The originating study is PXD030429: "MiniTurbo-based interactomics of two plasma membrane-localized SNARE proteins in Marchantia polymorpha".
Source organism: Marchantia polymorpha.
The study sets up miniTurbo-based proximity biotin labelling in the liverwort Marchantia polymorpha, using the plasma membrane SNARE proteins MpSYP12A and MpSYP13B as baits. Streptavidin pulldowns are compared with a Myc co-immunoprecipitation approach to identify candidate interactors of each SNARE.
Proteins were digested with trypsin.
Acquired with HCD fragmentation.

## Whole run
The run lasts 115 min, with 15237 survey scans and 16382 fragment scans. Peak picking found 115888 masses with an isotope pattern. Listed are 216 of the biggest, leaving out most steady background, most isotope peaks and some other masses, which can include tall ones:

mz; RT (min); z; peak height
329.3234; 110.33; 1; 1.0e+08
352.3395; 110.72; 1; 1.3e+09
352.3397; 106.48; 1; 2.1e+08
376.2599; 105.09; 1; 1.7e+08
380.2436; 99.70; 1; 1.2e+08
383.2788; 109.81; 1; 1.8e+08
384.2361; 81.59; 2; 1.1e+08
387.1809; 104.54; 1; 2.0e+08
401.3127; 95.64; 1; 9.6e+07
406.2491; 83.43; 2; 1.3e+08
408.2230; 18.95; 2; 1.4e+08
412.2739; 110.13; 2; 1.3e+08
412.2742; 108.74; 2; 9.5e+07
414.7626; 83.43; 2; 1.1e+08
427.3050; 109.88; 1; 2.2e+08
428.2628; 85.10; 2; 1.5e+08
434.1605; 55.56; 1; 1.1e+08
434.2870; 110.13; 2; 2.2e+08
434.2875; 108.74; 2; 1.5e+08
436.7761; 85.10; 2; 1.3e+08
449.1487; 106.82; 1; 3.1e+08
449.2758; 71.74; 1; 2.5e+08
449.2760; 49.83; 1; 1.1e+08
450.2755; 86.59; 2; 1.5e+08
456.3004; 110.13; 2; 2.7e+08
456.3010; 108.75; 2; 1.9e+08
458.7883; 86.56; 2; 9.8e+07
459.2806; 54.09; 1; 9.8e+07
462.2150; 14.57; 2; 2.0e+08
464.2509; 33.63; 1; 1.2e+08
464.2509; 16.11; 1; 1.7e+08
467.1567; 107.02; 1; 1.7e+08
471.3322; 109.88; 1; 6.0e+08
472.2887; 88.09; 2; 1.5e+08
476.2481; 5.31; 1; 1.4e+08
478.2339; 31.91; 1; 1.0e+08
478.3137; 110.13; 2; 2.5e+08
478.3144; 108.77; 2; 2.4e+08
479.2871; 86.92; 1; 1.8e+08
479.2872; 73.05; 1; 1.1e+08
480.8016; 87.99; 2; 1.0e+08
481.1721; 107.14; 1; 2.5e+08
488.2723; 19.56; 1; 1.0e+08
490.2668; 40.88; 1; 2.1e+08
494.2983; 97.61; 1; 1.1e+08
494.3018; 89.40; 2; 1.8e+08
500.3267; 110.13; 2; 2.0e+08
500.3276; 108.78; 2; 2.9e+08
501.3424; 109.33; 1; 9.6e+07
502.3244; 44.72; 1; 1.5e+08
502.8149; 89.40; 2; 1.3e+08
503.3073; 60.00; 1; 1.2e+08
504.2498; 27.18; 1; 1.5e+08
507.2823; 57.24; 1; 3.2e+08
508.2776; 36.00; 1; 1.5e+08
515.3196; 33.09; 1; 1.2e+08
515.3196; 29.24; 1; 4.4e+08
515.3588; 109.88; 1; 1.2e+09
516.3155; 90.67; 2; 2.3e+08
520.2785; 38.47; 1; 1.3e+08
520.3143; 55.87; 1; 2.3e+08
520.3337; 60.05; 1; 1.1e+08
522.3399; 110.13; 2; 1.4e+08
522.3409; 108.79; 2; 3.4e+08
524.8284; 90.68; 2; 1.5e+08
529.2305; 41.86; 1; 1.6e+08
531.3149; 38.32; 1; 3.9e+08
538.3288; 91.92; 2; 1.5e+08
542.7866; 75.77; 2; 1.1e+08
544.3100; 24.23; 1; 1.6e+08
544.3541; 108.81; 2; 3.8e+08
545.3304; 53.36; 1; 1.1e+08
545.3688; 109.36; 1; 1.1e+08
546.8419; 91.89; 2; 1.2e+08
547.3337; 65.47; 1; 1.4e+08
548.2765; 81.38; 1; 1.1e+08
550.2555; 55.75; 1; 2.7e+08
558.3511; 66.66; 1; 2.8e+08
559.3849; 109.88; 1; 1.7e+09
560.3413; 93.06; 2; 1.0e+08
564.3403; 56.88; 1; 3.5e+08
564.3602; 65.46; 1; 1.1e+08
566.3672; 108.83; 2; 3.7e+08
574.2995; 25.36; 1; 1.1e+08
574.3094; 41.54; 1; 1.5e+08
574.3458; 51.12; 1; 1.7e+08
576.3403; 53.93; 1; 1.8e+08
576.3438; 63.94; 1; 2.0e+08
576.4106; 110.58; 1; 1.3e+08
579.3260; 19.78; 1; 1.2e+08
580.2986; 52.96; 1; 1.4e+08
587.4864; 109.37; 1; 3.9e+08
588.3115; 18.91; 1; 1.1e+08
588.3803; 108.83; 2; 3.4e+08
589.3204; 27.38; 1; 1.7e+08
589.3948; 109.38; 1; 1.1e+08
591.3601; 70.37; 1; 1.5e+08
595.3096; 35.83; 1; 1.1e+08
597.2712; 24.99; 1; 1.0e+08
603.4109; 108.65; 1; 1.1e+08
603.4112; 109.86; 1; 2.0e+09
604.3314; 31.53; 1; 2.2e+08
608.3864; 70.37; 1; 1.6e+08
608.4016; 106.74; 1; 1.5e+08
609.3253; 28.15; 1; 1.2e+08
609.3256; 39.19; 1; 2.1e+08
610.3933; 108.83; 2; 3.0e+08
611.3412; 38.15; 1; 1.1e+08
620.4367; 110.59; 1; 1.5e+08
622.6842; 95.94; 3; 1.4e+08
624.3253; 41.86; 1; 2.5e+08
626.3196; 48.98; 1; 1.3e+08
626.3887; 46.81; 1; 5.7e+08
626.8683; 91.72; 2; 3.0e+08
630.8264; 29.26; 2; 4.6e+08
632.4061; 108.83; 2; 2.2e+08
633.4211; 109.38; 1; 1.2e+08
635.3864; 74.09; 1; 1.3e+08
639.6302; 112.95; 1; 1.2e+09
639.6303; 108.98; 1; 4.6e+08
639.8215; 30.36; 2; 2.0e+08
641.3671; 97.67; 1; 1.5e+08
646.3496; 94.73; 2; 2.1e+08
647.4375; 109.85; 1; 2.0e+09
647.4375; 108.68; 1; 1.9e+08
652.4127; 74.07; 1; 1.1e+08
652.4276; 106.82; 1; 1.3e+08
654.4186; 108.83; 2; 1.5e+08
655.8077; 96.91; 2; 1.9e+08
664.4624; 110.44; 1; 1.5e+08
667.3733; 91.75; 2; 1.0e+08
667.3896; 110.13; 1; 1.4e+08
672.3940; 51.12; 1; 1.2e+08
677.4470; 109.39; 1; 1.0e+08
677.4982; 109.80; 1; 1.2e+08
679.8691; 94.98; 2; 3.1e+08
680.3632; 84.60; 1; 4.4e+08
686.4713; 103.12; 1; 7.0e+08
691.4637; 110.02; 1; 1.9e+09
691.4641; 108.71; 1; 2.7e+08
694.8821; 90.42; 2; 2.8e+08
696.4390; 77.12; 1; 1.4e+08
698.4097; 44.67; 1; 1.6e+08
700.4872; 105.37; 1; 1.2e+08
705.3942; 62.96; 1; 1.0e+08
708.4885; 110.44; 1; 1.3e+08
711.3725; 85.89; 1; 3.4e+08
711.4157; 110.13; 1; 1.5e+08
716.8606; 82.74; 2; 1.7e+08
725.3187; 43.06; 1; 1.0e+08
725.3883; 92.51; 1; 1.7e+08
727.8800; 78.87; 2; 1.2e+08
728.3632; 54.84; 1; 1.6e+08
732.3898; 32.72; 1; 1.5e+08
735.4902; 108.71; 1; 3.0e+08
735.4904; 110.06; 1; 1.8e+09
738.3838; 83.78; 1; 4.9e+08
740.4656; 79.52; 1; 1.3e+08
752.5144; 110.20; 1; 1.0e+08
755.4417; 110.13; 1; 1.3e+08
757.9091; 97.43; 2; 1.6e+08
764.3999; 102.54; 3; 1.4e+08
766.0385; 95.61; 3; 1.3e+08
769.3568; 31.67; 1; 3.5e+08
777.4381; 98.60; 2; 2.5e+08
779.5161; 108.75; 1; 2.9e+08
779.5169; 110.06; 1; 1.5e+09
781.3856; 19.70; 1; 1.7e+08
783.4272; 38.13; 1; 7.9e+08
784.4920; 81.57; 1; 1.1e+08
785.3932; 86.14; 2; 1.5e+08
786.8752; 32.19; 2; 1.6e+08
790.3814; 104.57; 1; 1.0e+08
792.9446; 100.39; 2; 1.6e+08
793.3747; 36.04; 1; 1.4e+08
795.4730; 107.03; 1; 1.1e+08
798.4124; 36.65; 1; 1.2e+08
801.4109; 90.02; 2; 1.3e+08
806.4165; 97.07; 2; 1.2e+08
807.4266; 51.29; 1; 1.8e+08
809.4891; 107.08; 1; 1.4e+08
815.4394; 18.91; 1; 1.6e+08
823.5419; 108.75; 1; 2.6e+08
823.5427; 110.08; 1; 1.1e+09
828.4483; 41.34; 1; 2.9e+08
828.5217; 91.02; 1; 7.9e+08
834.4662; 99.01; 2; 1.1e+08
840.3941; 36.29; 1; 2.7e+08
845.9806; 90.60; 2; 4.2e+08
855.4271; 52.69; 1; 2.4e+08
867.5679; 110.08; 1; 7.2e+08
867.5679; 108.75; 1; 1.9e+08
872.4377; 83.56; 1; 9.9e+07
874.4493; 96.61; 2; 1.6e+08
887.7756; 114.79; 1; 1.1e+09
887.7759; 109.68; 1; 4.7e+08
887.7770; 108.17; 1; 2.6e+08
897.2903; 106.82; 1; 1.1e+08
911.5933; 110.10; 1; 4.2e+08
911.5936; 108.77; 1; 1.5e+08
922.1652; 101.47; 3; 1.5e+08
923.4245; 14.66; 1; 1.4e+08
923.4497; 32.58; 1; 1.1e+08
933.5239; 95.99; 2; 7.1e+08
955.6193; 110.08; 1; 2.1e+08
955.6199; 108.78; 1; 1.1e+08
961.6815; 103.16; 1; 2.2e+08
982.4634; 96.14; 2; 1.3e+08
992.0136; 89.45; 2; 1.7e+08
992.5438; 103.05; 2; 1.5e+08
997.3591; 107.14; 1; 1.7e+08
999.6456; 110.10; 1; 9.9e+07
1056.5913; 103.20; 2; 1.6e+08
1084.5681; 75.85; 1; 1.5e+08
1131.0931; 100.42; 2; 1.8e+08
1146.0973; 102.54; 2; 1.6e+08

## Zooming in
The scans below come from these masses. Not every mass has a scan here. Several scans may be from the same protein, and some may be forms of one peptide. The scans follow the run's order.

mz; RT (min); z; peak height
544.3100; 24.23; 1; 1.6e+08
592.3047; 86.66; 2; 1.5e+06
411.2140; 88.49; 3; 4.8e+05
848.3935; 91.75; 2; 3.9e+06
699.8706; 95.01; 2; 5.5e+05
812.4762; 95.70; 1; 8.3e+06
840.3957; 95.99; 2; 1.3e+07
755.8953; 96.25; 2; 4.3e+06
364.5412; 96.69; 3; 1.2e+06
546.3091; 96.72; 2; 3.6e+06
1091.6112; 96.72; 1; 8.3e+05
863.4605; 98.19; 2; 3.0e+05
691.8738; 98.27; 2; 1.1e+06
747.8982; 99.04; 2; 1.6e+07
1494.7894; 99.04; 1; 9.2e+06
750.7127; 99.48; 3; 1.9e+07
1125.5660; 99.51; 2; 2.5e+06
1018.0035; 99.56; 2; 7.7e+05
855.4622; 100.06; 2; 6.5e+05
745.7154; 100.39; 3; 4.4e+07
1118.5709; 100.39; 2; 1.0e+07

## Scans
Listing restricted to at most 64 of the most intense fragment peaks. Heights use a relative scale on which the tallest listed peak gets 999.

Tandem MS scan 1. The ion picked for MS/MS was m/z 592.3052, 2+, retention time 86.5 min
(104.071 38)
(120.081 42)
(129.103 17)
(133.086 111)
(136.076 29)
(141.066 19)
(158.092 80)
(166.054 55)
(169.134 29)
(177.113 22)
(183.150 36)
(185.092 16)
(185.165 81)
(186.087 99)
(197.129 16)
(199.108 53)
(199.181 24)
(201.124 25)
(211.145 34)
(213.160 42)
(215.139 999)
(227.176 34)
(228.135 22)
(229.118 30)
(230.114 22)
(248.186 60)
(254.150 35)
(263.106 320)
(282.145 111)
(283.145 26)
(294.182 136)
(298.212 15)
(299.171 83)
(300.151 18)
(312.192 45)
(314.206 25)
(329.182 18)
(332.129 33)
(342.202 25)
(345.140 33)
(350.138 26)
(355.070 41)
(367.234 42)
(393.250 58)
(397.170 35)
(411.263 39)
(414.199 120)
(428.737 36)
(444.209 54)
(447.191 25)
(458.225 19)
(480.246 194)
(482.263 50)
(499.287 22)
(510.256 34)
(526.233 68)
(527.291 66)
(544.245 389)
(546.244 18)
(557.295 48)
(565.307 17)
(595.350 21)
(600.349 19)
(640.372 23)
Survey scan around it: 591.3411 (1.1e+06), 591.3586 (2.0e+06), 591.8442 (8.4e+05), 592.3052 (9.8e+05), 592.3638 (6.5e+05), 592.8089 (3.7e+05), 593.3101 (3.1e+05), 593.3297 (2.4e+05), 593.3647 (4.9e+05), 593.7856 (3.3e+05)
Potential peptides:
- NALDLLPPSPM(ox) - 0.99
From: Uncharacterized protein (Mp_7g04100, A0AAF6BVZ3)
Fragment matches: 158.092 a2 | 166.054 y1 | 186.087 b2 | 199.108 y2-CH4SO | 263.106 y2 | 282.145 b3-NH3 | 299.171 b3 | 332.129 y3-H2O | 342.202 int(LDL) | 350.138 y3 | 397.170 b4-NH3 | 414.199 b4 | 447.191 y4 | 480.246 y5-CH4SO | 510.256 b5-NH3 | 526.233 y5-H2O | 544.245 y5 | 640.372 b6

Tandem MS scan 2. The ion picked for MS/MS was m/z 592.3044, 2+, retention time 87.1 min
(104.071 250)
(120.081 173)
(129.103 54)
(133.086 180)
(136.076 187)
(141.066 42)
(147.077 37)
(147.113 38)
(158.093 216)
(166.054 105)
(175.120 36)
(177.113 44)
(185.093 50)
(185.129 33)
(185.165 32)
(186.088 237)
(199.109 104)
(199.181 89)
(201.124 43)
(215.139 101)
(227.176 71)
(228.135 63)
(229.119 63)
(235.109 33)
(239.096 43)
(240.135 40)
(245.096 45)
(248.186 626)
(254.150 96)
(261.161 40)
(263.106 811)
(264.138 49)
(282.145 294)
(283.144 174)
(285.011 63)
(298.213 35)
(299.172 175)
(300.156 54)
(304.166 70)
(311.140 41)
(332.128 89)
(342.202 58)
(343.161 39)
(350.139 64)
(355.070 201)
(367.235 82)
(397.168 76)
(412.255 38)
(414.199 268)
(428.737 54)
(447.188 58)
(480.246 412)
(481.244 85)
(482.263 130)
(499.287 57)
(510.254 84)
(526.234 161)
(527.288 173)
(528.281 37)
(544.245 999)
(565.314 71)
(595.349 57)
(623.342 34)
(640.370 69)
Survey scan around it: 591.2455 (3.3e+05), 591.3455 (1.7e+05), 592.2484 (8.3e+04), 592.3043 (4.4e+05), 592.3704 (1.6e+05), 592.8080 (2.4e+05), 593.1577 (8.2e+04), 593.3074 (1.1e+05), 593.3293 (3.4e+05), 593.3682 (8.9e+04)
The same precursor as scan 1. Shared peaks include scan 1's b3, b4, b6, y1, y2, y3, y4 and y5.
Potential peptides:
- NALDLLPPSPM(ox) - 0.99
From: Uncharacterized protein (Mp_7g04100, A0AAF6BVZ3)
Fragment matches: 158.093 a2 | 166.054 y1 | 185.093 int(PS) | 185.129 int(AL) | 186.088 b2 | 199.109 y2-CH4SO | 199.181 int(LL-CO) | 201.124 int(LD-CO) | 227.176 int(LL) | 229.119 int(LD) | 245.096 y2-H2O | 263.106 y2 | 282.145 b3-NH3 | 299.172 b3 | 300.156 int(ALD) | 332.128 y3-H2O | 342.202 int(LDL) | 350.139 y3 | 397.168 b4-NH3 | 414.199 b4 | 447.188 y4 | 480.246 y5-CH4SO | 499.287 a5 | 510.254 b5-NH3 | 526.234 y5-H2O | 527.288 b5 | 544.245 y5 | 623.342 b6-NH3 | 640.370 b6

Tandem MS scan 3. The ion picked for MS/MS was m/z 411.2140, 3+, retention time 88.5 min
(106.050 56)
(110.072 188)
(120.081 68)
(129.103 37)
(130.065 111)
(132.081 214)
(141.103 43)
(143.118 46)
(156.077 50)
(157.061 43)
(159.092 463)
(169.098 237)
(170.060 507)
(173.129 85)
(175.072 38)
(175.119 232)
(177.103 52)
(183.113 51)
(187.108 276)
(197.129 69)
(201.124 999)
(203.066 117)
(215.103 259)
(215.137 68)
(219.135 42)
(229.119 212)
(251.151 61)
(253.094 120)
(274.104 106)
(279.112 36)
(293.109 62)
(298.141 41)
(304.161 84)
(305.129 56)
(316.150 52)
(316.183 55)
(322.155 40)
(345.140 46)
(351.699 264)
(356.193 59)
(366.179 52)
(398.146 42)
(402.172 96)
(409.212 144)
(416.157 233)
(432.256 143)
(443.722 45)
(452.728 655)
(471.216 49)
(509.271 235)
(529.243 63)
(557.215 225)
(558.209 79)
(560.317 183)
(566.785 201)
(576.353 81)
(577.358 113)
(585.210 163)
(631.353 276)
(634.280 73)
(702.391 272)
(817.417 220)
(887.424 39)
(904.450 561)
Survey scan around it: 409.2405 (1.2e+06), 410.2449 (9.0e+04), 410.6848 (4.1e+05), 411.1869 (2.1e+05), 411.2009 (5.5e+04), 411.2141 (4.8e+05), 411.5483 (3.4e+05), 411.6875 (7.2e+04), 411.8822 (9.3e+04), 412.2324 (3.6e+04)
Potential peptides:
- VDISDAAQKER - 0.99
From: Uncharacterized protein (Mp_7g04100, A0AAF6BVZ3)
Fragment matches: 173.129 int(IS-CO) | 175.072 int(SD-CO) | 175.119 y1 | 183.113 int(IS-H2O) | 187.108 a2 | 201.124 int(IS) | 203.066 int(SD) | 215.103 b2 | 229.119 int(DI) | 274.104 int(SDA) | 298.141 int(DIS-H2O) | 304.161 y2 | 316.150 int(DIS) | 316.183 y5²⁺ | 345.140 int(SDAA) | 351.699 y6²⁺ | 409.212 y7²⁺ | 432.256 y3 | 443.722 y8-H2O²⁺ | 452.728 y8²⁺ | 509.271 y9²⁺ | 560.317 y4 | 566.785 y10²⁺ | 631.353 y5 | 702.391 y6 | 817.417 y7 | 887.424 y8-NH3 | 904.450 y8

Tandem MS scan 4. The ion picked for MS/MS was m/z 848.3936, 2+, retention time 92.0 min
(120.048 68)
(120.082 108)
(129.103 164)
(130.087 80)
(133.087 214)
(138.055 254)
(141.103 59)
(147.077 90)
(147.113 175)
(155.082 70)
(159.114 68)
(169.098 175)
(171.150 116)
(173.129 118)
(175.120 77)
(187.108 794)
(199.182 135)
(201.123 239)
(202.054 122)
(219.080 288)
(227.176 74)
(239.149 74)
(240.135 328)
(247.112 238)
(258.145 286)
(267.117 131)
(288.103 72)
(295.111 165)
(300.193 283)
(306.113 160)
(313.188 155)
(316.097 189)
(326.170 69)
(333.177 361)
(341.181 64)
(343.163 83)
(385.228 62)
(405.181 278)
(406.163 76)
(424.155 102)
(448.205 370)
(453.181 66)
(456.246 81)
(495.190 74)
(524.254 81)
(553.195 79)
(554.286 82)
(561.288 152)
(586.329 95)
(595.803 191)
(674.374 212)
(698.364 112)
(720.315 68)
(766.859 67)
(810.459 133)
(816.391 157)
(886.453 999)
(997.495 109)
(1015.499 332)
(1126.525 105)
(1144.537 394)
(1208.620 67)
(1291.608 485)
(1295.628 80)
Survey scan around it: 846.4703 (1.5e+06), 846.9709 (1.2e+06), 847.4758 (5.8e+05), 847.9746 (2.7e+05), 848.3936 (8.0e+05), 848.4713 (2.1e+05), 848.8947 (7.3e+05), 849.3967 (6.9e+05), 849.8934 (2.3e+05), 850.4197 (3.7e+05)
Potential peptides:
- VSAM(ox)FEEPDLIDGEK - 0.99
From: Uncharacterized protein (Mp_7g04100, A0AAF6BVZ3)
Fragment matches: 120.082 immonium F | 129.103 y1-H2O | 130.087 y1-NH3 | 147.113 y1 | 159.114 a2 | 169.098 b2-H2O | 187.108 b2 | 199.182 int(LI-CO) | 219.080 int(AM(ox)) | 227.176 int(LI) | 240.135 b3-H2O | 258.145 b3 | 267.117 int(M(ox)F-CO) | 288.103 int(SAM(ox)-H2O) | 295.111 int(M(ox)F) | 306.113 int(SAM(ox)) | 326.170 int(PDL) | 333.177 y3 | 341.181 b4-CH4SO | 405.181 b4 | 406.163 int(FEE) | 424.155 int(M(ox)FE) | 448.205 y4 | 453.181 int(SAM(ox)F) | 495.190 int(AM(ox)FE) | 553.195 int(M(ox)FEE) | 554.286 int(PDLID) | 561.288 y5 | 674.374 y6 | 816.391 parent-CH4SO²⁺ | 886.453 y8 | 1015.499 y9 | 1126.525 y10-H2O | 1144.537 y10 | 1291.608 y11

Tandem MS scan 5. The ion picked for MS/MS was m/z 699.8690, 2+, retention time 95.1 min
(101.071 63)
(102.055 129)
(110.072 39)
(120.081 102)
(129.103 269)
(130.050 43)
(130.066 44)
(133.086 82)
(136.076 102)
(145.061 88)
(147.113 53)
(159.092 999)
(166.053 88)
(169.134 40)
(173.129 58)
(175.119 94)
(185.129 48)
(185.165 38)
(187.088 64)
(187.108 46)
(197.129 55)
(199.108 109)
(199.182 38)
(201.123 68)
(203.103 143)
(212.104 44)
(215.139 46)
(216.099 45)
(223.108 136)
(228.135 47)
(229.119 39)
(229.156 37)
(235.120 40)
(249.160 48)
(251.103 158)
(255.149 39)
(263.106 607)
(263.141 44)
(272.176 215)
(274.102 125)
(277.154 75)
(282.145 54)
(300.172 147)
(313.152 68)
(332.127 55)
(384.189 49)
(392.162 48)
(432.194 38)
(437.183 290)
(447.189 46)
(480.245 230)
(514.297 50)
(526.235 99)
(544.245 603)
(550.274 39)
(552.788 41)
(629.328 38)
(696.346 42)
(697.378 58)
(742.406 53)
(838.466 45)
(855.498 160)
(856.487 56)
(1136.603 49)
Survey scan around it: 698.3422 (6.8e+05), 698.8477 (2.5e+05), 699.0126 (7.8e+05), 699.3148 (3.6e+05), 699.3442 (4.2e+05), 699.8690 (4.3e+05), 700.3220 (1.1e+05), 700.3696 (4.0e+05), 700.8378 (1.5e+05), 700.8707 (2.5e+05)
Against scan 1, the neutral mass is about 215.13 Da heavier. Shared peaks include that scan's y1, y2, y4 and y5. Shifted by that mass: scan 1's b3 to 514.297 (b5 here), b4 to 629.328 (b6 here), b6 to 855.498 (b8 here).
Potential peptides:
- SKNALDLLPPSPM(ox) - 0.99
From: Uncharacterized protein (Mp_7g04100, A0AAF6BVZ3)
Fragment matches: 102.055 y1-CH4SO | 166.053 y1 | 199.108 b2-NH3 | 263.106 y2 | 282.145 int(PPS) | 313.152 b3-NH3 | 332.127 y3-H2O | 384.189 b4-NH3 | 447.189 y4 | 480.245 y5-CH4SO | 514.297 b5 | 526.235 y5-H2O | 544.245 y5 | 629.328 b6 | 742.406 b7 | 838.466 b8-NH3 | 855.498 b8

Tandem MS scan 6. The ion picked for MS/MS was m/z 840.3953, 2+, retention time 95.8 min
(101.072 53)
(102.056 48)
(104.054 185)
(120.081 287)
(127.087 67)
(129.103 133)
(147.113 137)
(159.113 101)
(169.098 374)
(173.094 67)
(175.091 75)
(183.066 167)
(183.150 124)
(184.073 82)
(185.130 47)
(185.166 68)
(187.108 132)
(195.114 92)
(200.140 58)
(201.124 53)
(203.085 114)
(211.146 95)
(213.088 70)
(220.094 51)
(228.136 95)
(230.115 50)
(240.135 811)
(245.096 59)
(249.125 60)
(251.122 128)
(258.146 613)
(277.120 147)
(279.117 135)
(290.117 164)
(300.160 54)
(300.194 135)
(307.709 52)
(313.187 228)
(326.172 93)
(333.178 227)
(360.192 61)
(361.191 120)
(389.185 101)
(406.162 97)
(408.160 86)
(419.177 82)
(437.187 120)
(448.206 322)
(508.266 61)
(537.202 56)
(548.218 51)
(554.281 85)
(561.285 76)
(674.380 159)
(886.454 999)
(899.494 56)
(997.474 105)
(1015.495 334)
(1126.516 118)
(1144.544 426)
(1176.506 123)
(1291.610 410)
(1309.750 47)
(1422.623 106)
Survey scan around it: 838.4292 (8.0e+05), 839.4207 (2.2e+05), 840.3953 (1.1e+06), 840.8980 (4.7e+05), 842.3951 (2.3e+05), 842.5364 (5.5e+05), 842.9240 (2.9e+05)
Relative to scan 4, the neutral mass is about 16.00 Da lighter. The peaks in common include scan 4's y3, y4, y5, y6, y8, y9, y10 and y11. Shifted by that mass: that scan's b4 to 389.185.
Potential peptides:
- VSAMFEEPDLIDGEK - 0.99
From: Uncharacterized protein (Mp_7g04100, A0AAF6BVZ3)
Fragment matches: 102.056 immonium E | 104.054 immonium M | 120.081 immonium F | 129.103 y1-H2O | 147.113 y1 | 159.113 a2 | 169.098 b2-H2O | 175.091 int(AM-CO) | 187.108 b2 | 203.085 int(AM) | 213.088 int(PD) | 240.135 b3-H2O | 249.125 int(FE-CO) | 251.122 int(MF-CO) | 258.146 b3 | 277.120 int(FE) | 279.117 int(MF) | 290.117 int(SAM) | 326.172 int(PDL) | 333.178 y3 | 361.191 a4 | 389.185 b4 | 406.162 int(FEE) | 408.160 int(MFE) | 437.187 int(SAMF) | 448.206 y4 | 537.202 int(MFEE) | 554.281 int(PDLID) | 561.285 y5 | 674.380 y6 | 886.454 y8 | 1015.495 y9 | 1144.544 y10 | 1291.610 y11

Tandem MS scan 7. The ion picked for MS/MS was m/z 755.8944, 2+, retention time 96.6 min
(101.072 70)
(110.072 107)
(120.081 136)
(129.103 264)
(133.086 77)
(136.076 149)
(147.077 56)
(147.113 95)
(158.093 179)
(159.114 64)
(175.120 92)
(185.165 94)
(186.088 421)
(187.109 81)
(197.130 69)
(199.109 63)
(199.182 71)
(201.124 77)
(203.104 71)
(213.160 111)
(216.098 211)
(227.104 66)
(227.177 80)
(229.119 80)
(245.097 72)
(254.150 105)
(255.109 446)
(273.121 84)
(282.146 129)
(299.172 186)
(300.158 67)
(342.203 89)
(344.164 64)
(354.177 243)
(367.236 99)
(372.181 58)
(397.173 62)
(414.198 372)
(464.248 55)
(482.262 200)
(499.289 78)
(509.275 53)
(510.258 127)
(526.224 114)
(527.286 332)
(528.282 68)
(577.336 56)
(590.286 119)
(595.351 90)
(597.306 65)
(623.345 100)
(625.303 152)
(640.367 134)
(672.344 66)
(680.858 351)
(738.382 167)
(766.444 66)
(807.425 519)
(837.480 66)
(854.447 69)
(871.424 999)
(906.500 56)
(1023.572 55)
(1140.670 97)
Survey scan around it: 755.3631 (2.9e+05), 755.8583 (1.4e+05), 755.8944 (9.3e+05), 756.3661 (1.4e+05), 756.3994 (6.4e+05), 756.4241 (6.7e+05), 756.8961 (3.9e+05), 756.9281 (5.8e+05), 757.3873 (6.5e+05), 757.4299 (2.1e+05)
Compared with scan 1, the neutral mass is about 327.18 Da heavier. The peaks in common include scan 1's b2, b3, b4 and b6. Moved by the same mass: scan 1's y2 to 590.286 (y5 here), y5 to 871.424 (y8 here).
Potential peptides:
- NALDLLPPSPM(ox)VLD - 0.90
From: Uncharacterized protein (Mp_7g04100, A0AAF6BVZ3)
Fragment matches: 158.093 a2 | 186.088 b2 | 229.119 y2-H2O | 282.146 b3-NH3 | 299.172 b3 | 300.158 int(ALD) | 342.203 int(LDL) | 344.164 int(PM(ox)V) | 397.173 b4-NH3 | 414.198 b4 | 499.289 a5 | 509.275 b5-H2O | 510.258 b5-NH3 | 527.286 b5 | 590.286 y5 | 623.345 b6-NH3 | 625.303 int(PPSPM(ox)V) | 640.367 b6 | 807.425 y8-CH4SO | 871.424 y8

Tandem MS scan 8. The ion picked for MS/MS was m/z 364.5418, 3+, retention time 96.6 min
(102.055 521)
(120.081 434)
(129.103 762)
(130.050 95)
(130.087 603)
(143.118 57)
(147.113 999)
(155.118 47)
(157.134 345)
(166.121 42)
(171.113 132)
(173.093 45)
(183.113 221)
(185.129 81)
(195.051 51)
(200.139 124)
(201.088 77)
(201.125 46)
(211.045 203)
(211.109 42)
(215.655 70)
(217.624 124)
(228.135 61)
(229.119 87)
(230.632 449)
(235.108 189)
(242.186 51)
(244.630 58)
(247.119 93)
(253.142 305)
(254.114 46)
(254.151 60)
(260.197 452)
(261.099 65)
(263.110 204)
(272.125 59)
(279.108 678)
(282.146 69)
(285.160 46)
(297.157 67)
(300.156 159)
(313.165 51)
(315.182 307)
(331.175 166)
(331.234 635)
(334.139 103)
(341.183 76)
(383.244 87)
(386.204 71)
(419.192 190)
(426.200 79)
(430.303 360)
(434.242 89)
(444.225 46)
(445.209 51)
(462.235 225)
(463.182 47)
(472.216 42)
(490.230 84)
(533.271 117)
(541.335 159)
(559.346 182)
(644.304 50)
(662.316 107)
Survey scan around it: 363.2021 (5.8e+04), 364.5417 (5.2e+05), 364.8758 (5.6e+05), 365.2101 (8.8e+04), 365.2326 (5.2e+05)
Potential peptides:
- AKDFAEVAIK - 0.99
From: Uncharacterized protein (Mp_7g04100, A0AAF6BVZ3)
Fragment matches: 102.055 immonium E | 120.081 immonium F | 129.103 y1-H2O | 130.087 y1-NH3 | 143.118 int(VA-CO) | 147.113 y1 | 157.134 int(AI-CO) | 166.121 y3²⁺ | 171.113 int(VA) | 173.093 int(AE-CO) | 183.113 b2-NH3 | 185.129 int(AI) | 200.139 b2 | 201.088 int(AE) | 201.125 int(EV-CO) | 211.109 int(EV-H2O) | 215.655 y4²⁺ | 229.119 int(EV) | 242.186 y2-H2O | 260.197 y2 | 282.146 int(AEV-H2O) | 297.157 b3-H2O | 300.156 int(AEV) | 331.234 y3 | 334.139 int(DFA) | 430.303 y4 | 434.242 a4 | 444.225 b4-H2O | 445.209 b4-NH3 | 462.235 b4 | 463.182 int(DFAE) | 533.271 b5 | 541.335 y5-H2O | 559.346 y5 | 644.304 b6-H2O | 662.316 b6

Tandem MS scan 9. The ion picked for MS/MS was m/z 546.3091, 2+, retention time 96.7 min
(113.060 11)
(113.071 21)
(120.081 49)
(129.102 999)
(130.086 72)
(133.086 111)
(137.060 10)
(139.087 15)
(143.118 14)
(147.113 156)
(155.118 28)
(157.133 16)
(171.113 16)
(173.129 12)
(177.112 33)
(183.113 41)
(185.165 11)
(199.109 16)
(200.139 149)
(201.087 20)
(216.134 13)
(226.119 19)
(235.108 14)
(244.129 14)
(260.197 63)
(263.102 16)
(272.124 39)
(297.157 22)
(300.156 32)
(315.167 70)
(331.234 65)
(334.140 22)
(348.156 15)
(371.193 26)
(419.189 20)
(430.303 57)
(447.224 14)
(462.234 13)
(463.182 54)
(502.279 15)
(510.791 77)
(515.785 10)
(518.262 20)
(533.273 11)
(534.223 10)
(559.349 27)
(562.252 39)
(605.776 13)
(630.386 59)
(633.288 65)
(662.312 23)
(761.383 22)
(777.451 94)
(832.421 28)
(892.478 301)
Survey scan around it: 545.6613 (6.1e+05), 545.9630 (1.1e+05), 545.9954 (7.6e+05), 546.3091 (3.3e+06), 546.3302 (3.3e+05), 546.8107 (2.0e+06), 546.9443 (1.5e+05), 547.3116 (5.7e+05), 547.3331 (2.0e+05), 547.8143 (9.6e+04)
Same neutral mass as scan 8, in a different charge state and at about the same time. Shared peaks include scan 8's b4, b5, b6, y1, y2, y3, y4 and y5.
Potential peptides:
- AKDFAEVAIK - 0.99
From: Uncharacterized protein (Mp_7g04100, A0AAF6BVZ3)
Fragment matches: 120.081 immonium F | 129.102 y1-H2O | 130.086 y1-NH3 | 143.118 int(VA-CO) | 147.113 y1 | 171.113 int(VA) | 183.113 b2-NH3 | 200.139 b2 | 201.087 int(AE) | 216.134 int(KD-CO) | 235.108 int(DF-CO) | 244.129 int(KD) | 260.197 y2 | 263.102 int(DF) | 297.157 b3-H2O | 300.156 int(AEV) | 315.167 b3 | 331.234 y3 | 334.140 int(DFA) | 348.156 int(FAE) | 371.193 int(AEVA) | 430.303 y4 | 447.224 int(FAEV) | 462.234 b4 | 463.182 int(DFAE) | 502.279 y9-NH3²⁺ | 510.791 y9²⁺ | 533.273 b5 | 559.349 y5 | 630.386 y6 | 662.312 b6 | 761.383 b7 | 777.451 y7 | 832.421 b8 | 892.478 y8

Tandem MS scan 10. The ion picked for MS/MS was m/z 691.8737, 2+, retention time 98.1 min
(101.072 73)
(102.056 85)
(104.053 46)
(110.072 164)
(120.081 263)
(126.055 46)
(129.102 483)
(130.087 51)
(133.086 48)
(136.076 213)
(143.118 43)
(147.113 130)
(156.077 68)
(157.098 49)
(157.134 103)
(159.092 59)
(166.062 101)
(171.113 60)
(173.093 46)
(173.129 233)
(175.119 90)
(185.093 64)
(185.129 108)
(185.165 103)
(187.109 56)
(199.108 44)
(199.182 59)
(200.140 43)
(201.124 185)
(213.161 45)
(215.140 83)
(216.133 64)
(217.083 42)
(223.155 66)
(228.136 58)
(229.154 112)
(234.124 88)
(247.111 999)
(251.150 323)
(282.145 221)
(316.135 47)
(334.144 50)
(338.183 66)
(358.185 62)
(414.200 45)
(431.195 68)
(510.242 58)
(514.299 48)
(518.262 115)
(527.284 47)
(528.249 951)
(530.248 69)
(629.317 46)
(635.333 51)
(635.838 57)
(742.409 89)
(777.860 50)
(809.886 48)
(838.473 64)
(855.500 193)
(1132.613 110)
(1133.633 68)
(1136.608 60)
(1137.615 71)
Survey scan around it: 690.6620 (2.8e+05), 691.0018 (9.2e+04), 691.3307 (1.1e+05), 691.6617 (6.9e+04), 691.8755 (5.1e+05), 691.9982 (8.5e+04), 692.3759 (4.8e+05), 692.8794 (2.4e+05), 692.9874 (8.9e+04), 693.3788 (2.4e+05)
Compared with scan 5, this peptide measures about 15.99 Da lighter. The peaks in common include that scan's b5, b6, b7 and b8. Shifted by that mass: scan 5's y2 to 247.111, y4 to 431.195, y5 to 528.249.
Potential peptides:
- SKNALDLLPPSPM - 0.99
From: Uncharacterized protein (Mp_7g04100, A0AAF6BVZ3)
Fragment matches: 104.053 immonium M | 199.108 b2-NH3 | 216.133 b2 | 247.111 y2 | 282.145 int(PPS) | 316.135 y3-H2O | 334.144 y3 | 414.200 int(NALD) | 431.195 y4 | 510.242 y5-H2O | 514.299 b5 | 528.249 y5 | 629.317 b6 | 742.409 b7 | 838.473 b8-NH3 | 855.500 b8

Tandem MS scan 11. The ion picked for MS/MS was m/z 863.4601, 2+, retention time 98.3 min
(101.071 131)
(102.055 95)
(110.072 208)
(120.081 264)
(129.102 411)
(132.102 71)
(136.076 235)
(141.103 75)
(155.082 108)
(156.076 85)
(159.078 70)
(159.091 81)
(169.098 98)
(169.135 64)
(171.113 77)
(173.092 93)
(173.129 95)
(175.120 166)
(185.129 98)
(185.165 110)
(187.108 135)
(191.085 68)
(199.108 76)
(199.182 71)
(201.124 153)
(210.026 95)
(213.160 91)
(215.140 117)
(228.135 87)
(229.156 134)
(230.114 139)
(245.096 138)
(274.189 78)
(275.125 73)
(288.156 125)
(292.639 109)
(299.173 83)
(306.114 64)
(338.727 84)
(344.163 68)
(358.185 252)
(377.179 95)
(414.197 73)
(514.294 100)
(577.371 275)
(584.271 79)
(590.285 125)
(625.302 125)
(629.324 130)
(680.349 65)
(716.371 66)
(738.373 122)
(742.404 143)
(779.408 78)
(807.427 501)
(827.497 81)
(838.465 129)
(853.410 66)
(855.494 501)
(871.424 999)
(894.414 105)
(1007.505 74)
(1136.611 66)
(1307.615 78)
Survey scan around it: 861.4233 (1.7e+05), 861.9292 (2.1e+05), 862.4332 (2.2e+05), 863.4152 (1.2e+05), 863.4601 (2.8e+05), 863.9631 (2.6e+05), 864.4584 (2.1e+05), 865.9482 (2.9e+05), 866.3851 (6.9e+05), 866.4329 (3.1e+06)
Relative to scan 7, the neutral mass is about 215.13 Da heavier. Shared peaks include that scan's y5 and y8. Shifted by that mass: scan 7's b3 to 514.294 (b5 here), b4 to 629.324 (b6 here), b5 to 742.404 (b7 here), b6 to 855.494 (b8 here).
Potential peptides:
- SKNALDLLPPSPM(ox)VLD - 0.80
From: Uncharacterized protein (Mp_7g04100, A0AAF6BVZ3), if the peptide is right
Fragment matches: 199.108 b2-NH3 | 299.173 int(NAL) | 344.163 int(PM(ox)V) | 414.197 int(NALD) | 514.294 b5 | 590.285 y5 | 625.302 int(PPSPM(ox)V) | 629.324 b6 | 742.404 b7 | 807.427 y8-CH4SO | 827.497 a8 | 838.465 b8-NH3 | 853.410 y8-H2O | 855.494 b8 | 871.424 y8 | 1136.611 b11

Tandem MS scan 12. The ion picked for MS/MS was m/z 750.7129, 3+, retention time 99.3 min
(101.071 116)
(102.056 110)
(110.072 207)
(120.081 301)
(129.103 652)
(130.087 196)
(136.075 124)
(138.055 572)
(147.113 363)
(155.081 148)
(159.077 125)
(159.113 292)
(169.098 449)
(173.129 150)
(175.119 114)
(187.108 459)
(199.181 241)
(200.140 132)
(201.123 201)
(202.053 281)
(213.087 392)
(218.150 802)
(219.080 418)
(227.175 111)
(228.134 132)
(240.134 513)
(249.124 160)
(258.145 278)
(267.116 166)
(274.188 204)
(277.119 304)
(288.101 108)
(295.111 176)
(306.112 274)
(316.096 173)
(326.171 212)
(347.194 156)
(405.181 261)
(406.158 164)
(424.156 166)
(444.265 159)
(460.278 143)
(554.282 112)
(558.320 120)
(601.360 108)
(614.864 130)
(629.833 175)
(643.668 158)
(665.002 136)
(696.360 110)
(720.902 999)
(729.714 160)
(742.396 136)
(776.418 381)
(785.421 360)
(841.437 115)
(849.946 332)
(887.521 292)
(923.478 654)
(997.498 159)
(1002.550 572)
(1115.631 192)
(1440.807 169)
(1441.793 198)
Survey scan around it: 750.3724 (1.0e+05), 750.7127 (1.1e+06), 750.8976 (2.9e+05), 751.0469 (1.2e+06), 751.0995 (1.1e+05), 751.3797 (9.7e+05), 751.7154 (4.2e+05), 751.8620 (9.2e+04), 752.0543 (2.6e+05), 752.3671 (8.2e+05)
Against scan 4, this peptide measures about 554.34 Da heavier. Shared peaks include scan 4's b2, b3, b4 and y1. Shifted by that mass: that scan's y3 to 887.521 (y8 here), y4 to 1002.550 (y9 here), y5 to 1115.631 (y10 here), y8 to 1440.807 (y13 here).
Potential peptides:
- VSAM(ox)FEEPDLIDGEKLLEAK - 0.99
From: Uncharacterized protein (Mp_7g04100, A0AAF6BVZ3)
Fragment matches: 102.056 immonium E | 120.081 immonium F | 129.103 y1-H2O | 130.087 y1-NH3 | 147.113 y1 | 159.077 int(SA) | 159.113 a2 | 169.098 b2-H2O | 187.108 b2 | 199.181 int(LI-CO) | 200.140 y2-H2O | 201.123 y2-NH3 | 213.087 int(PD) | 218.150 y2 | 219.080 int(AM(ox)) | 227.175 int(LI) | 240.134 b3-H2O | 249.124 int(FE-CO) | 258.145 b3 | 267.116 int(M(ox)F-CO) | 277.119 int(FE) | 288.101 int(SAM(ox)-H2O) | 295.111 int(M(ox)F) | 306.112 int(SAM(ox)) | 326.171 int(PDL) | 347.194 y3 | 405.181 b4 | 406.158 int(FEE) | 424.156 int(M(ox)FE) | 444.265 y8²⁺ | 460.278 y4 | 554.282 int(PDLID) | 558.320 y10²⁺ | 614.864 y11²⁺ | 665.002 y17³⁺ | 720.902 y13²⁺ | 776.418 y14-H2O²⁺ | 785.421 y14²⁺ | 841.437 y15-NH3²⁺ | 849.946 y15²⁺ | 887.521 y8 | 923.478 y16²⁺ | 1002.550 y9 | 1115.631 y10 | 1440.807 y13

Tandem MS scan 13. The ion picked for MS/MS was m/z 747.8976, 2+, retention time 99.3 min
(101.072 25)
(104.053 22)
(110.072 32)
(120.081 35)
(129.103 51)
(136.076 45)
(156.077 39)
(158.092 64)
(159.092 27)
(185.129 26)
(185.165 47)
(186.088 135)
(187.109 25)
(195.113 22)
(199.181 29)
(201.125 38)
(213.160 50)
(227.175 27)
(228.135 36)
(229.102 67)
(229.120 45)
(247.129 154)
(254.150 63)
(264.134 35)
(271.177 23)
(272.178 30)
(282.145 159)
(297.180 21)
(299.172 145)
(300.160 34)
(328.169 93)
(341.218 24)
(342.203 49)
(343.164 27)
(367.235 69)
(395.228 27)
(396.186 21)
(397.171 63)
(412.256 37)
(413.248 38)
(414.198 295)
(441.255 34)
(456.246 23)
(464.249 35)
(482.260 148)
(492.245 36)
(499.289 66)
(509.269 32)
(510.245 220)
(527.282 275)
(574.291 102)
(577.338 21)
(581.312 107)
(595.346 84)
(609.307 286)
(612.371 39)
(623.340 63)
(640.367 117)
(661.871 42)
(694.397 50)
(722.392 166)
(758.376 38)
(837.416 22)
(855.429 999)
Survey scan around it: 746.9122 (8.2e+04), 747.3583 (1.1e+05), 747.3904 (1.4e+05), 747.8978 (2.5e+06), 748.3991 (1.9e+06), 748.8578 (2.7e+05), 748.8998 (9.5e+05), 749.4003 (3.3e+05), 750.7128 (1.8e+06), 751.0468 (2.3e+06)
Against scan 7, the neutral mass is about 15.99 Da lighter. Recurring here: scan 7's b2, b3, b4, b5 and b6. Shifted by that mass: scan 7's y5 to 574.291, y8 to 855.429.
Potential peptides:
- NALDLLPPSPMVLD - 0.99
From: Uncharacterized protein (Mp_7g04100, A0AAF6BVZ3)
Fragment matches: 104.053 immonium M | 158.092 a2 | 185.129 int(AL) | 185.165 int(VL-CO) | 186.088 b2 | 195.113 int(PP) | 199.181 int(LL-CO) | 213.160 int(VL) | 227.175 int(LL) | 229.102 int(PM) | 229.120 y2-H2O | 247.129 y2 | 271.177 a3 | 282.145 b3-NH3 | 299.172 b3 | 328.169 int(PMV) | 342.203 int(LDL) | 395.228 int(LPPS) | 396.186 b4-H2O | 397.171 b4-NH3 | 414.198 b4 | 441.255 int(PMVL) | 499.289 a5 | 509.269 b5-H2O | 527.282 b5 | 574.291 y5 | 609.307 int(PPSPMV) | 612.371 a6 | 623.340 b6-NH3 | 640.367 b6 | 758.376 y7 | 837.416 y8-H2O | 855.429 y8

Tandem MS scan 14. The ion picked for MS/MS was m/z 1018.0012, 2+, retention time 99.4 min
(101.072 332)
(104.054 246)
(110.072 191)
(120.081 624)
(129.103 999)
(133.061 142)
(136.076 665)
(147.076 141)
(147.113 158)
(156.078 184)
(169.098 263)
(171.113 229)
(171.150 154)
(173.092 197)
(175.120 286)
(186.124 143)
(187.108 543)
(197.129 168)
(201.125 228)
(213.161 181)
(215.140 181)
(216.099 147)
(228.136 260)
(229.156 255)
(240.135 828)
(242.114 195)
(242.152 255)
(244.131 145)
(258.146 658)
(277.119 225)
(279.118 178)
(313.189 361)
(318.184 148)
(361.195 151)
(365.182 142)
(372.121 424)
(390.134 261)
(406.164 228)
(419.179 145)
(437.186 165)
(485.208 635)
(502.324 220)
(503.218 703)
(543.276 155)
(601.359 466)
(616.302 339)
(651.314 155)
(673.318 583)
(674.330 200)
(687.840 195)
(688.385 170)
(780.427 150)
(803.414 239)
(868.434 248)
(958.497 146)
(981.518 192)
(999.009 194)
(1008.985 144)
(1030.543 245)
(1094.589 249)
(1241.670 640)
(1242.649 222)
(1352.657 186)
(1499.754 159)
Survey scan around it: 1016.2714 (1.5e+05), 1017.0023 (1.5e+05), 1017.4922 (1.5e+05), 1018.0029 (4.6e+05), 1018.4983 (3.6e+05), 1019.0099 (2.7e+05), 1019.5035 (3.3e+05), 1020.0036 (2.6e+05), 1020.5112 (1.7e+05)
Against scan 6, this peptide measures about 355.21 Da heavier. The peaks in common include scan 6's b2 and b3. Shifted by that mass: scan 6's y1 to 502.324 (y4 here), y3 to 688.385 (y6 here), y4 to 803.414 (y7 here), y8 to 1241.670 (y11 here), y10 to 1499.754 (y13 here).
Potential peptides:
- VSAMFEEPDLIDGEKLLE - 0.90
From: Uncharacterized protein (Mp_7g04100, A0AAF6BVZ3)
Fragment matches: 104.054 immonium M | 120.081 immonium F | 169.098 b2-H2O | 187.108 b2 | 240.135 b3-H2O | 258.146 b3 | 406.164 int(FEE) | 437.186 int(SAMF) | 502.324 y4 | 503.218 int(FEEP) | 688.385 y6 | 803.414 y7 | 1241.670 y11 | 1499.754 y13

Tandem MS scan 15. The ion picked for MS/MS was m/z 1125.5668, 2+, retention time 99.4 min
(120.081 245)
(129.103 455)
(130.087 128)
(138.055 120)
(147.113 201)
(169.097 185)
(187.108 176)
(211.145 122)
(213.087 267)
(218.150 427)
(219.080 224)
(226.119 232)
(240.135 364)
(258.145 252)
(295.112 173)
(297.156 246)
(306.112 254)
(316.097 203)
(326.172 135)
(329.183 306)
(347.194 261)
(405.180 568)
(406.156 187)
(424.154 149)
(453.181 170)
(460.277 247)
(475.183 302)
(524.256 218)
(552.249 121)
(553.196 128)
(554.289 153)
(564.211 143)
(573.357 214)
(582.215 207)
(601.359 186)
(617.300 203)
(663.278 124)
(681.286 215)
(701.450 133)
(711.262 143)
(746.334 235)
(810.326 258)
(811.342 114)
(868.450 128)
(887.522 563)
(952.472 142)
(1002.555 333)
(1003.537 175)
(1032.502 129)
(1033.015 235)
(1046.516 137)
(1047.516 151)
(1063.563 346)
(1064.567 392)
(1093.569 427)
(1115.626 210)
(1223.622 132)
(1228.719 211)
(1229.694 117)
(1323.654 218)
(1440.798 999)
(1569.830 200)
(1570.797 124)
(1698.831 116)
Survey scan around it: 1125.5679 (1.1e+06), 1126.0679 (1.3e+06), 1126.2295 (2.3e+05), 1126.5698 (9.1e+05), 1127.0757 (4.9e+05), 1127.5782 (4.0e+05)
The same neutral mass as scan 12, at another charge and at about the same time. The peaks in common include that scan's y1, y2, y3, y4, y8, y9, y10 and y13.
Potential peptides:
- VSAM(ox)FEEPDLIDGEKLLEAK - 0.99
From: Uncharacterized protein (Mp_7g04100, A0AAF6BVZ3)
Fragment matches: 120.081 immonium F | 129.103 y1-H2O | 130.087 y1-NH3 | 147.113 y1 | 169.097 b2-H2O | 187.108 b2 | 213.087 int(PD) | 218.150 y2 | 219.080 int(AM(ox)) | 240.135 b3-H2O | 258.145 b3 | 295.112 int(M(ox)F) | 306.112 int(SAM(ox)) | 326.172 int(PDL) | 329.183 y3-H2O | 347.194 y3 | 405.180 b4 | 424.154 int(M(ox)FE) | 453.181 int(SAM(ox)F) | 460.277 y4 | 524.256 a5 | 552.249 b5 | 553.196 int(M(ox)FEE) | 573.357 y5 | 663.278 b6-H2O | 681.286 b6 | 701.450 y6 | 746.334 b7-CH4SO | 810.326 b7 | 887.522 y8 | 952.472 b17²⁺ | 1002.555 y9 | 1032.502 y18²⁺ | 1093.569 parent-CH4SO²⁺ | 1115.626 y10 | 1228.719 y11 | 1440.798 y13 | 1569.830 y14

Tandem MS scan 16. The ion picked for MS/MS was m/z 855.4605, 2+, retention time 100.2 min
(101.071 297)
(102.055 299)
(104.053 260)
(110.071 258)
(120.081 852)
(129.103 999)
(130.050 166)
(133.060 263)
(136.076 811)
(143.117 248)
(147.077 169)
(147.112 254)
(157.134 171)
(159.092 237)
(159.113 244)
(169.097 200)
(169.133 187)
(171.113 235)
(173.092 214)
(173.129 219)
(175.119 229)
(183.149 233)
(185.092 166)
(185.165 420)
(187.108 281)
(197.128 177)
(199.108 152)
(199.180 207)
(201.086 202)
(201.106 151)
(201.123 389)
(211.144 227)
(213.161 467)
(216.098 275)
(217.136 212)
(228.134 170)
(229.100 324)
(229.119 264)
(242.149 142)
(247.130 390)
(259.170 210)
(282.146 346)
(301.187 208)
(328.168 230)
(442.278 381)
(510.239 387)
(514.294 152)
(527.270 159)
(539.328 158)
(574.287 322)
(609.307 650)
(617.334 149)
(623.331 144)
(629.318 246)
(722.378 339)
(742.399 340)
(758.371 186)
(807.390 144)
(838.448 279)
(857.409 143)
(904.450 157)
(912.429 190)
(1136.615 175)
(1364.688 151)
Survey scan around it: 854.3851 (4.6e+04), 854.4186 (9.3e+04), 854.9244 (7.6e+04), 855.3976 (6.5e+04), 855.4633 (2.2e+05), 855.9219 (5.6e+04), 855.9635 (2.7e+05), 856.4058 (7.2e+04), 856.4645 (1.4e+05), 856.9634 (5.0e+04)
Relative to scan 13, the neutral mass is about 215.13 Da heavier. Recurring here: that scan's y2, y5 and y7. Shifted by that mass: that scan's b3 to 514.294 (b5 here), b4 to 629.318 (b6 here), b5 to 742.399 (b7 here).
Potential peptides:
- SKNALDLLPPSPMVLD - 0.70
From: Uncharacterized protein (Mp_7g04100, A0AAF6BVZ3), if the peptide is right
Fragment matches: 104.053 immonium M | 199.108 b2-NH3 | 229.119 y2-H2O | 247.130 y2 | 514.294 b5 | 574.287 y5 | 617.334 b12²⁺ | 629.318 b6 | 742.399 b7 | 758.371 y7 | 838.448 b8-NH3 | 1136.615 b11 | 1364.688 b13

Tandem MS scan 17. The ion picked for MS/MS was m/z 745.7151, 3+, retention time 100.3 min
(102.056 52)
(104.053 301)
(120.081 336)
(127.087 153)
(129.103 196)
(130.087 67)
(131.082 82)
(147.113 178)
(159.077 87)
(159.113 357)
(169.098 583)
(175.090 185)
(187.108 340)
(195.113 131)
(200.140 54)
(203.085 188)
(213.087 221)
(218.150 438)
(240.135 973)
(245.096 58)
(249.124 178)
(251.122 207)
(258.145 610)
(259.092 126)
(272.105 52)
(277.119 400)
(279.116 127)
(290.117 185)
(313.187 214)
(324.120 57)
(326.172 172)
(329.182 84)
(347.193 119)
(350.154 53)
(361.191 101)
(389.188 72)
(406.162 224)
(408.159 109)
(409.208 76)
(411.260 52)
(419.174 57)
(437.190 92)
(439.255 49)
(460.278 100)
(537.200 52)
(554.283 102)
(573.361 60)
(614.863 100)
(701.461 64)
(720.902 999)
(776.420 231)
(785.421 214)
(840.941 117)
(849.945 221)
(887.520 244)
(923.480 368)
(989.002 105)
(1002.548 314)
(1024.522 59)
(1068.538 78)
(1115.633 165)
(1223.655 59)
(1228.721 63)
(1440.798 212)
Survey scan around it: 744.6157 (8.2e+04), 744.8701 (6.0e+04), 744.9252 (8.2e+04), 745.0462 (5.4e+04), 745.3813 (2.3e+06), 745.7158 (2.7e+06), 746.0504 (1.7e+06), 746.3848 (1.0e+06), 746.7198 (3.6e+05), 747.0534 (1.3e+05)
Potential peptides:
- VSAMFEEPDLIDGEKLLEAK selected as M+1 - 0.99
From: Uncharacterized protein (Mp_7g04100, A0AAF6BVZ3)
Fragment matches: 102.056 immonium E | 104.053 immonium M | 120.081 immonium F | 129.103 y1-H2O | 130.087 y1-NH3 | 131.082 int(SA-CO) | 147.113 y1 | 159.077 int(SA) | 159.113 a2 | 169.098 b2-H2O | 175.090 int(AM-CO) | 187.108 b2 | 200.140 y2-H2O | 203.085 int(AM) | 213.087 int(PD) | 218.150 y2 | 240.135 b3-H2O | 249.124 int(FE-CO) | 251.122 int(MF-CO) | 258.145 b3 | 259.092 int(EE) | 272.105 int(SAM-H2O) | 277.119 int(FE) | 279.116 int(MF) | 290.117 int(SAM) | 326.172 int(PDL) | 329.182 y3-H2O | 347.193 y3 | 350.154 int(AMF) | 361.191 a4 | 389.188 b4 | 406.162 int(FEE) | 408.159 int(MFE) | 439.255 int(PDLI) | 460.278 y4 | 537.200 int(MFEE) | 554.283 int(PDLID) | 573.361 y5 | 614.863 y11²⁺ | 701.461 y6 | 720.902 y13²⁺ | 776.420 y14-H2O²⁺ | 785.421 y14²⁺ | 840.941 y15-H2O²⁺ | 849.945 y15²⁺ | 887.520 y8 | 923.480 y16²⁺ | 989.002 y17²⁺ | 1002.548 y9 | 1024.522 y18²⁺ | 1115.633 y10 | 1228.721 y11 | 1440.798 y13

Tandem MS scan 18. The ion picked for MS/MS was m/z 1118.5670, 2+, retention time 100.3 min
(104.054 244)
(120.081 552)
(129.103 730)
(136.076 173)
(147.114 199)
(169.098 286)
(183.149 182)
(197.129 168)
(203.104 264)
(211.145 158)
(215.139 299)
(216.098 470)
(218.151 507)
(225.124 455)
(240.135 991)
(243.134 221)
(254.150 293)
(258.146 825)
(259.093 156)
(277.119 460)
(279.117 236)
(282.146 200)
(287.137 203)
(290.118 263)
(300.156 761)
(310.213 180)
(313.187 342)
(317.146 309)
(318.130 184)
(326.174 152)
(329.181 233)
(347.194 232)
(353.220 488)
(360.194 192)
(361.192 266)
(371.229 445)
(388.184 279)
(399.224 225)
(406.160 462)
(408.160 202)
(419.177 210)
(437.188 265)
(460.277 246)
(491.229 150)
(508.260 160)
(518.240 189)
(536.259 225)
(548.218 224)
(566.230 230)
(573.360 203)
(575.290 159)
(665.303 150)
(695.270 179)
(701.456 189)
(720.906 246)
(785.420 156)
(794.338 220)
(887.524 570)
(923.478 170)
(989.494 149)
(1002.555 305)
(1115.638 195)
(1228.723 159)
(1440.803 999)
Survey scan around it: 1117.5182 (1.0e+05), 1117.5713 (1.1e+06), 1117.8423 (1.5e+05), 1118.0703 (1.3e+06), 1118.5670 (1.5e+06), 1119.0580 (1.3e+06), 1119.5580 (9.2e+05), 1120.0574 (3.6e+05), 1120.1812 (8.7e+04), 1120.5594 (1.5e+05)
Potential peptides:
- VSAMFEEPDLIDGEKLLEAK selected as M+2 - 0.99
From: Uncharacterized protein (Mp_7g04100, A0AAF6BVZ3)
Fragment matches: 104.054 immonium M | 120.081 immonium F | 129.103 y1-H2O | 147.114 y1 | 169.098 b2-H2O | 215.139 int(LE-CO) | 218.151 y2 | 225.124 int(LE-H2O) | 240.135 b3-H2O | 243.134 int(LE) | 258.146 b3 | 259.093 int(EE) | 277.119 int(FE) | 279.117 int(MF) | 290.118 int(SAM) | 326.174 int(PDL) | 329.181 y3-H2O | 347.194 y3 | 353.220 int(EKL-H2O) | 371.229 int(EKL) | 399.224 int(LIDG) | 406.160 int(FEE) | 408.160 int(MFE) | 437.188 int(SAMF) | 460.277 y4 | 508.260 a5 | 518.240 b5-H2O | 536.259 b5 | 573.360 y5 | 665.303 b6 | 701.456 y6 | 720.906 y13²⁺ | 785.420 y14²⁺ | 794.338 b7 | 887.524 y8 | 923.478 y16²⁺ | 1002.555 y9 | 1115.638 y10 | 1228.723 y11 | 1440.803 y13

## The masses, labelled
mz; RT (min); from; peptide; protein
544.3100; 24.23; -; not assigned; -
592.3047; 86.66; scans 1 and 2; NALDLLPPSPM(ox); Uncharacterized protein (A0AAF6BVZ3)
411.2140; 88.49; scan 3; VDISDAAQKER; Uncharacterized protein (A0AAF6BVZ3)
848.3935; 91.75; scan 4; VSAM(ox)FEEPDLIDGEK; Uncharacterized protein (A0AAF6BVZ3)
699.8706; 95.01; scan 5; SKNALDLLPPSPM(ox); Uncharacterized protein (A0AAF6BVZ3)
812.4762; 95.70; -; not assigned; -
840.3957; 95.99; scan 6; VSAMFEEPDLIDGEK; Uncharacterized protein (A0AAF6BVZ3)
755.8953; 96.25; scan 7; NALDLLPPSPM(ox)VLD; Uncharacterized protein (A0AAF6BVZ3)
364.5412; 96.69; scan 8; AKDFAEVAIK; Uncharacterized protein (A0AAF6BVZ3)
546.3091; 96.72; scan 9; AKDFAEVAIK; Uncharacterized protein (A0AAF6BVZ3)
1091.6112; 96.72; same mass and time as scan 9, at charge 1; AKDFAEVAIK; Uncharacterized protein (A0AAF6BVZ3)
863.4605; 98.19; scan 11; SKNALDLLPPSPM(ox)VLD (uncertain); Uncharacterized protein (A0AAF6BVZ3), if the peptide is right
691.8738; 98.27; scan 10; SKNALDLLPPSPM; Uncharacterized protein (A0AAF6BVZ3)
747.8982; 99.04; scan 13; NALDLLPPSPMVLD; Uncharacterized protein (A0AAF6BVZ3)
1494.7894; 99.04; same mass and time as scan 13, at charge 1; NALDLLPPSPMVLD; Uncharacterized protein (A0AAF6BVZ3)
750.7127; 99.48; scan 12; VSAM(ox)FEEPDLIDGEKLLEAK; Uncharacterized protein (A0AAF6BVZ3)
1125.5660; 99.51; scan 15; VSAM(ox)FEEPDLIDGEKLLEAK; Uncharacterized protein (A0AAF6BVZ3)
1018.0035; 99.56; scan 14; VSAMFEEPDLIDGEKLLE; Uncharacterized protein (A0AAF6BVZ3)
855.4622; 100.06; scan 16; SKNALDLLPPSPMVLD (uncertain); Uncharacterized protein (A0AAF6BVZ3), if the peptide is right
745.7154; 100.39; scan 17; VSAMFEEPDLIDGEKLLEAK selected as M+1; Uncharacterized protein (A0AAF6BVZ3)
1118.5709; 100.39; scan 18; VSAMFEEPDLIDGEKLLEAK selected as M+2; Uncharacterized protein (A0AAF6BVZ3)

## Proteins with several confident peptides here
- Scans 1, 2, 3, 4, 5, 6, 7, 8, 9, 10, 12, 13, 14, 15, 17 and 18: 8 peptides of Uncharacterized protein (Mp_7g04100, A0AAF6BVZ3). These scans cover residues 263-278, 289-298 and 390-420 of its 423 residues. Scans 11 and 16 may belong here too.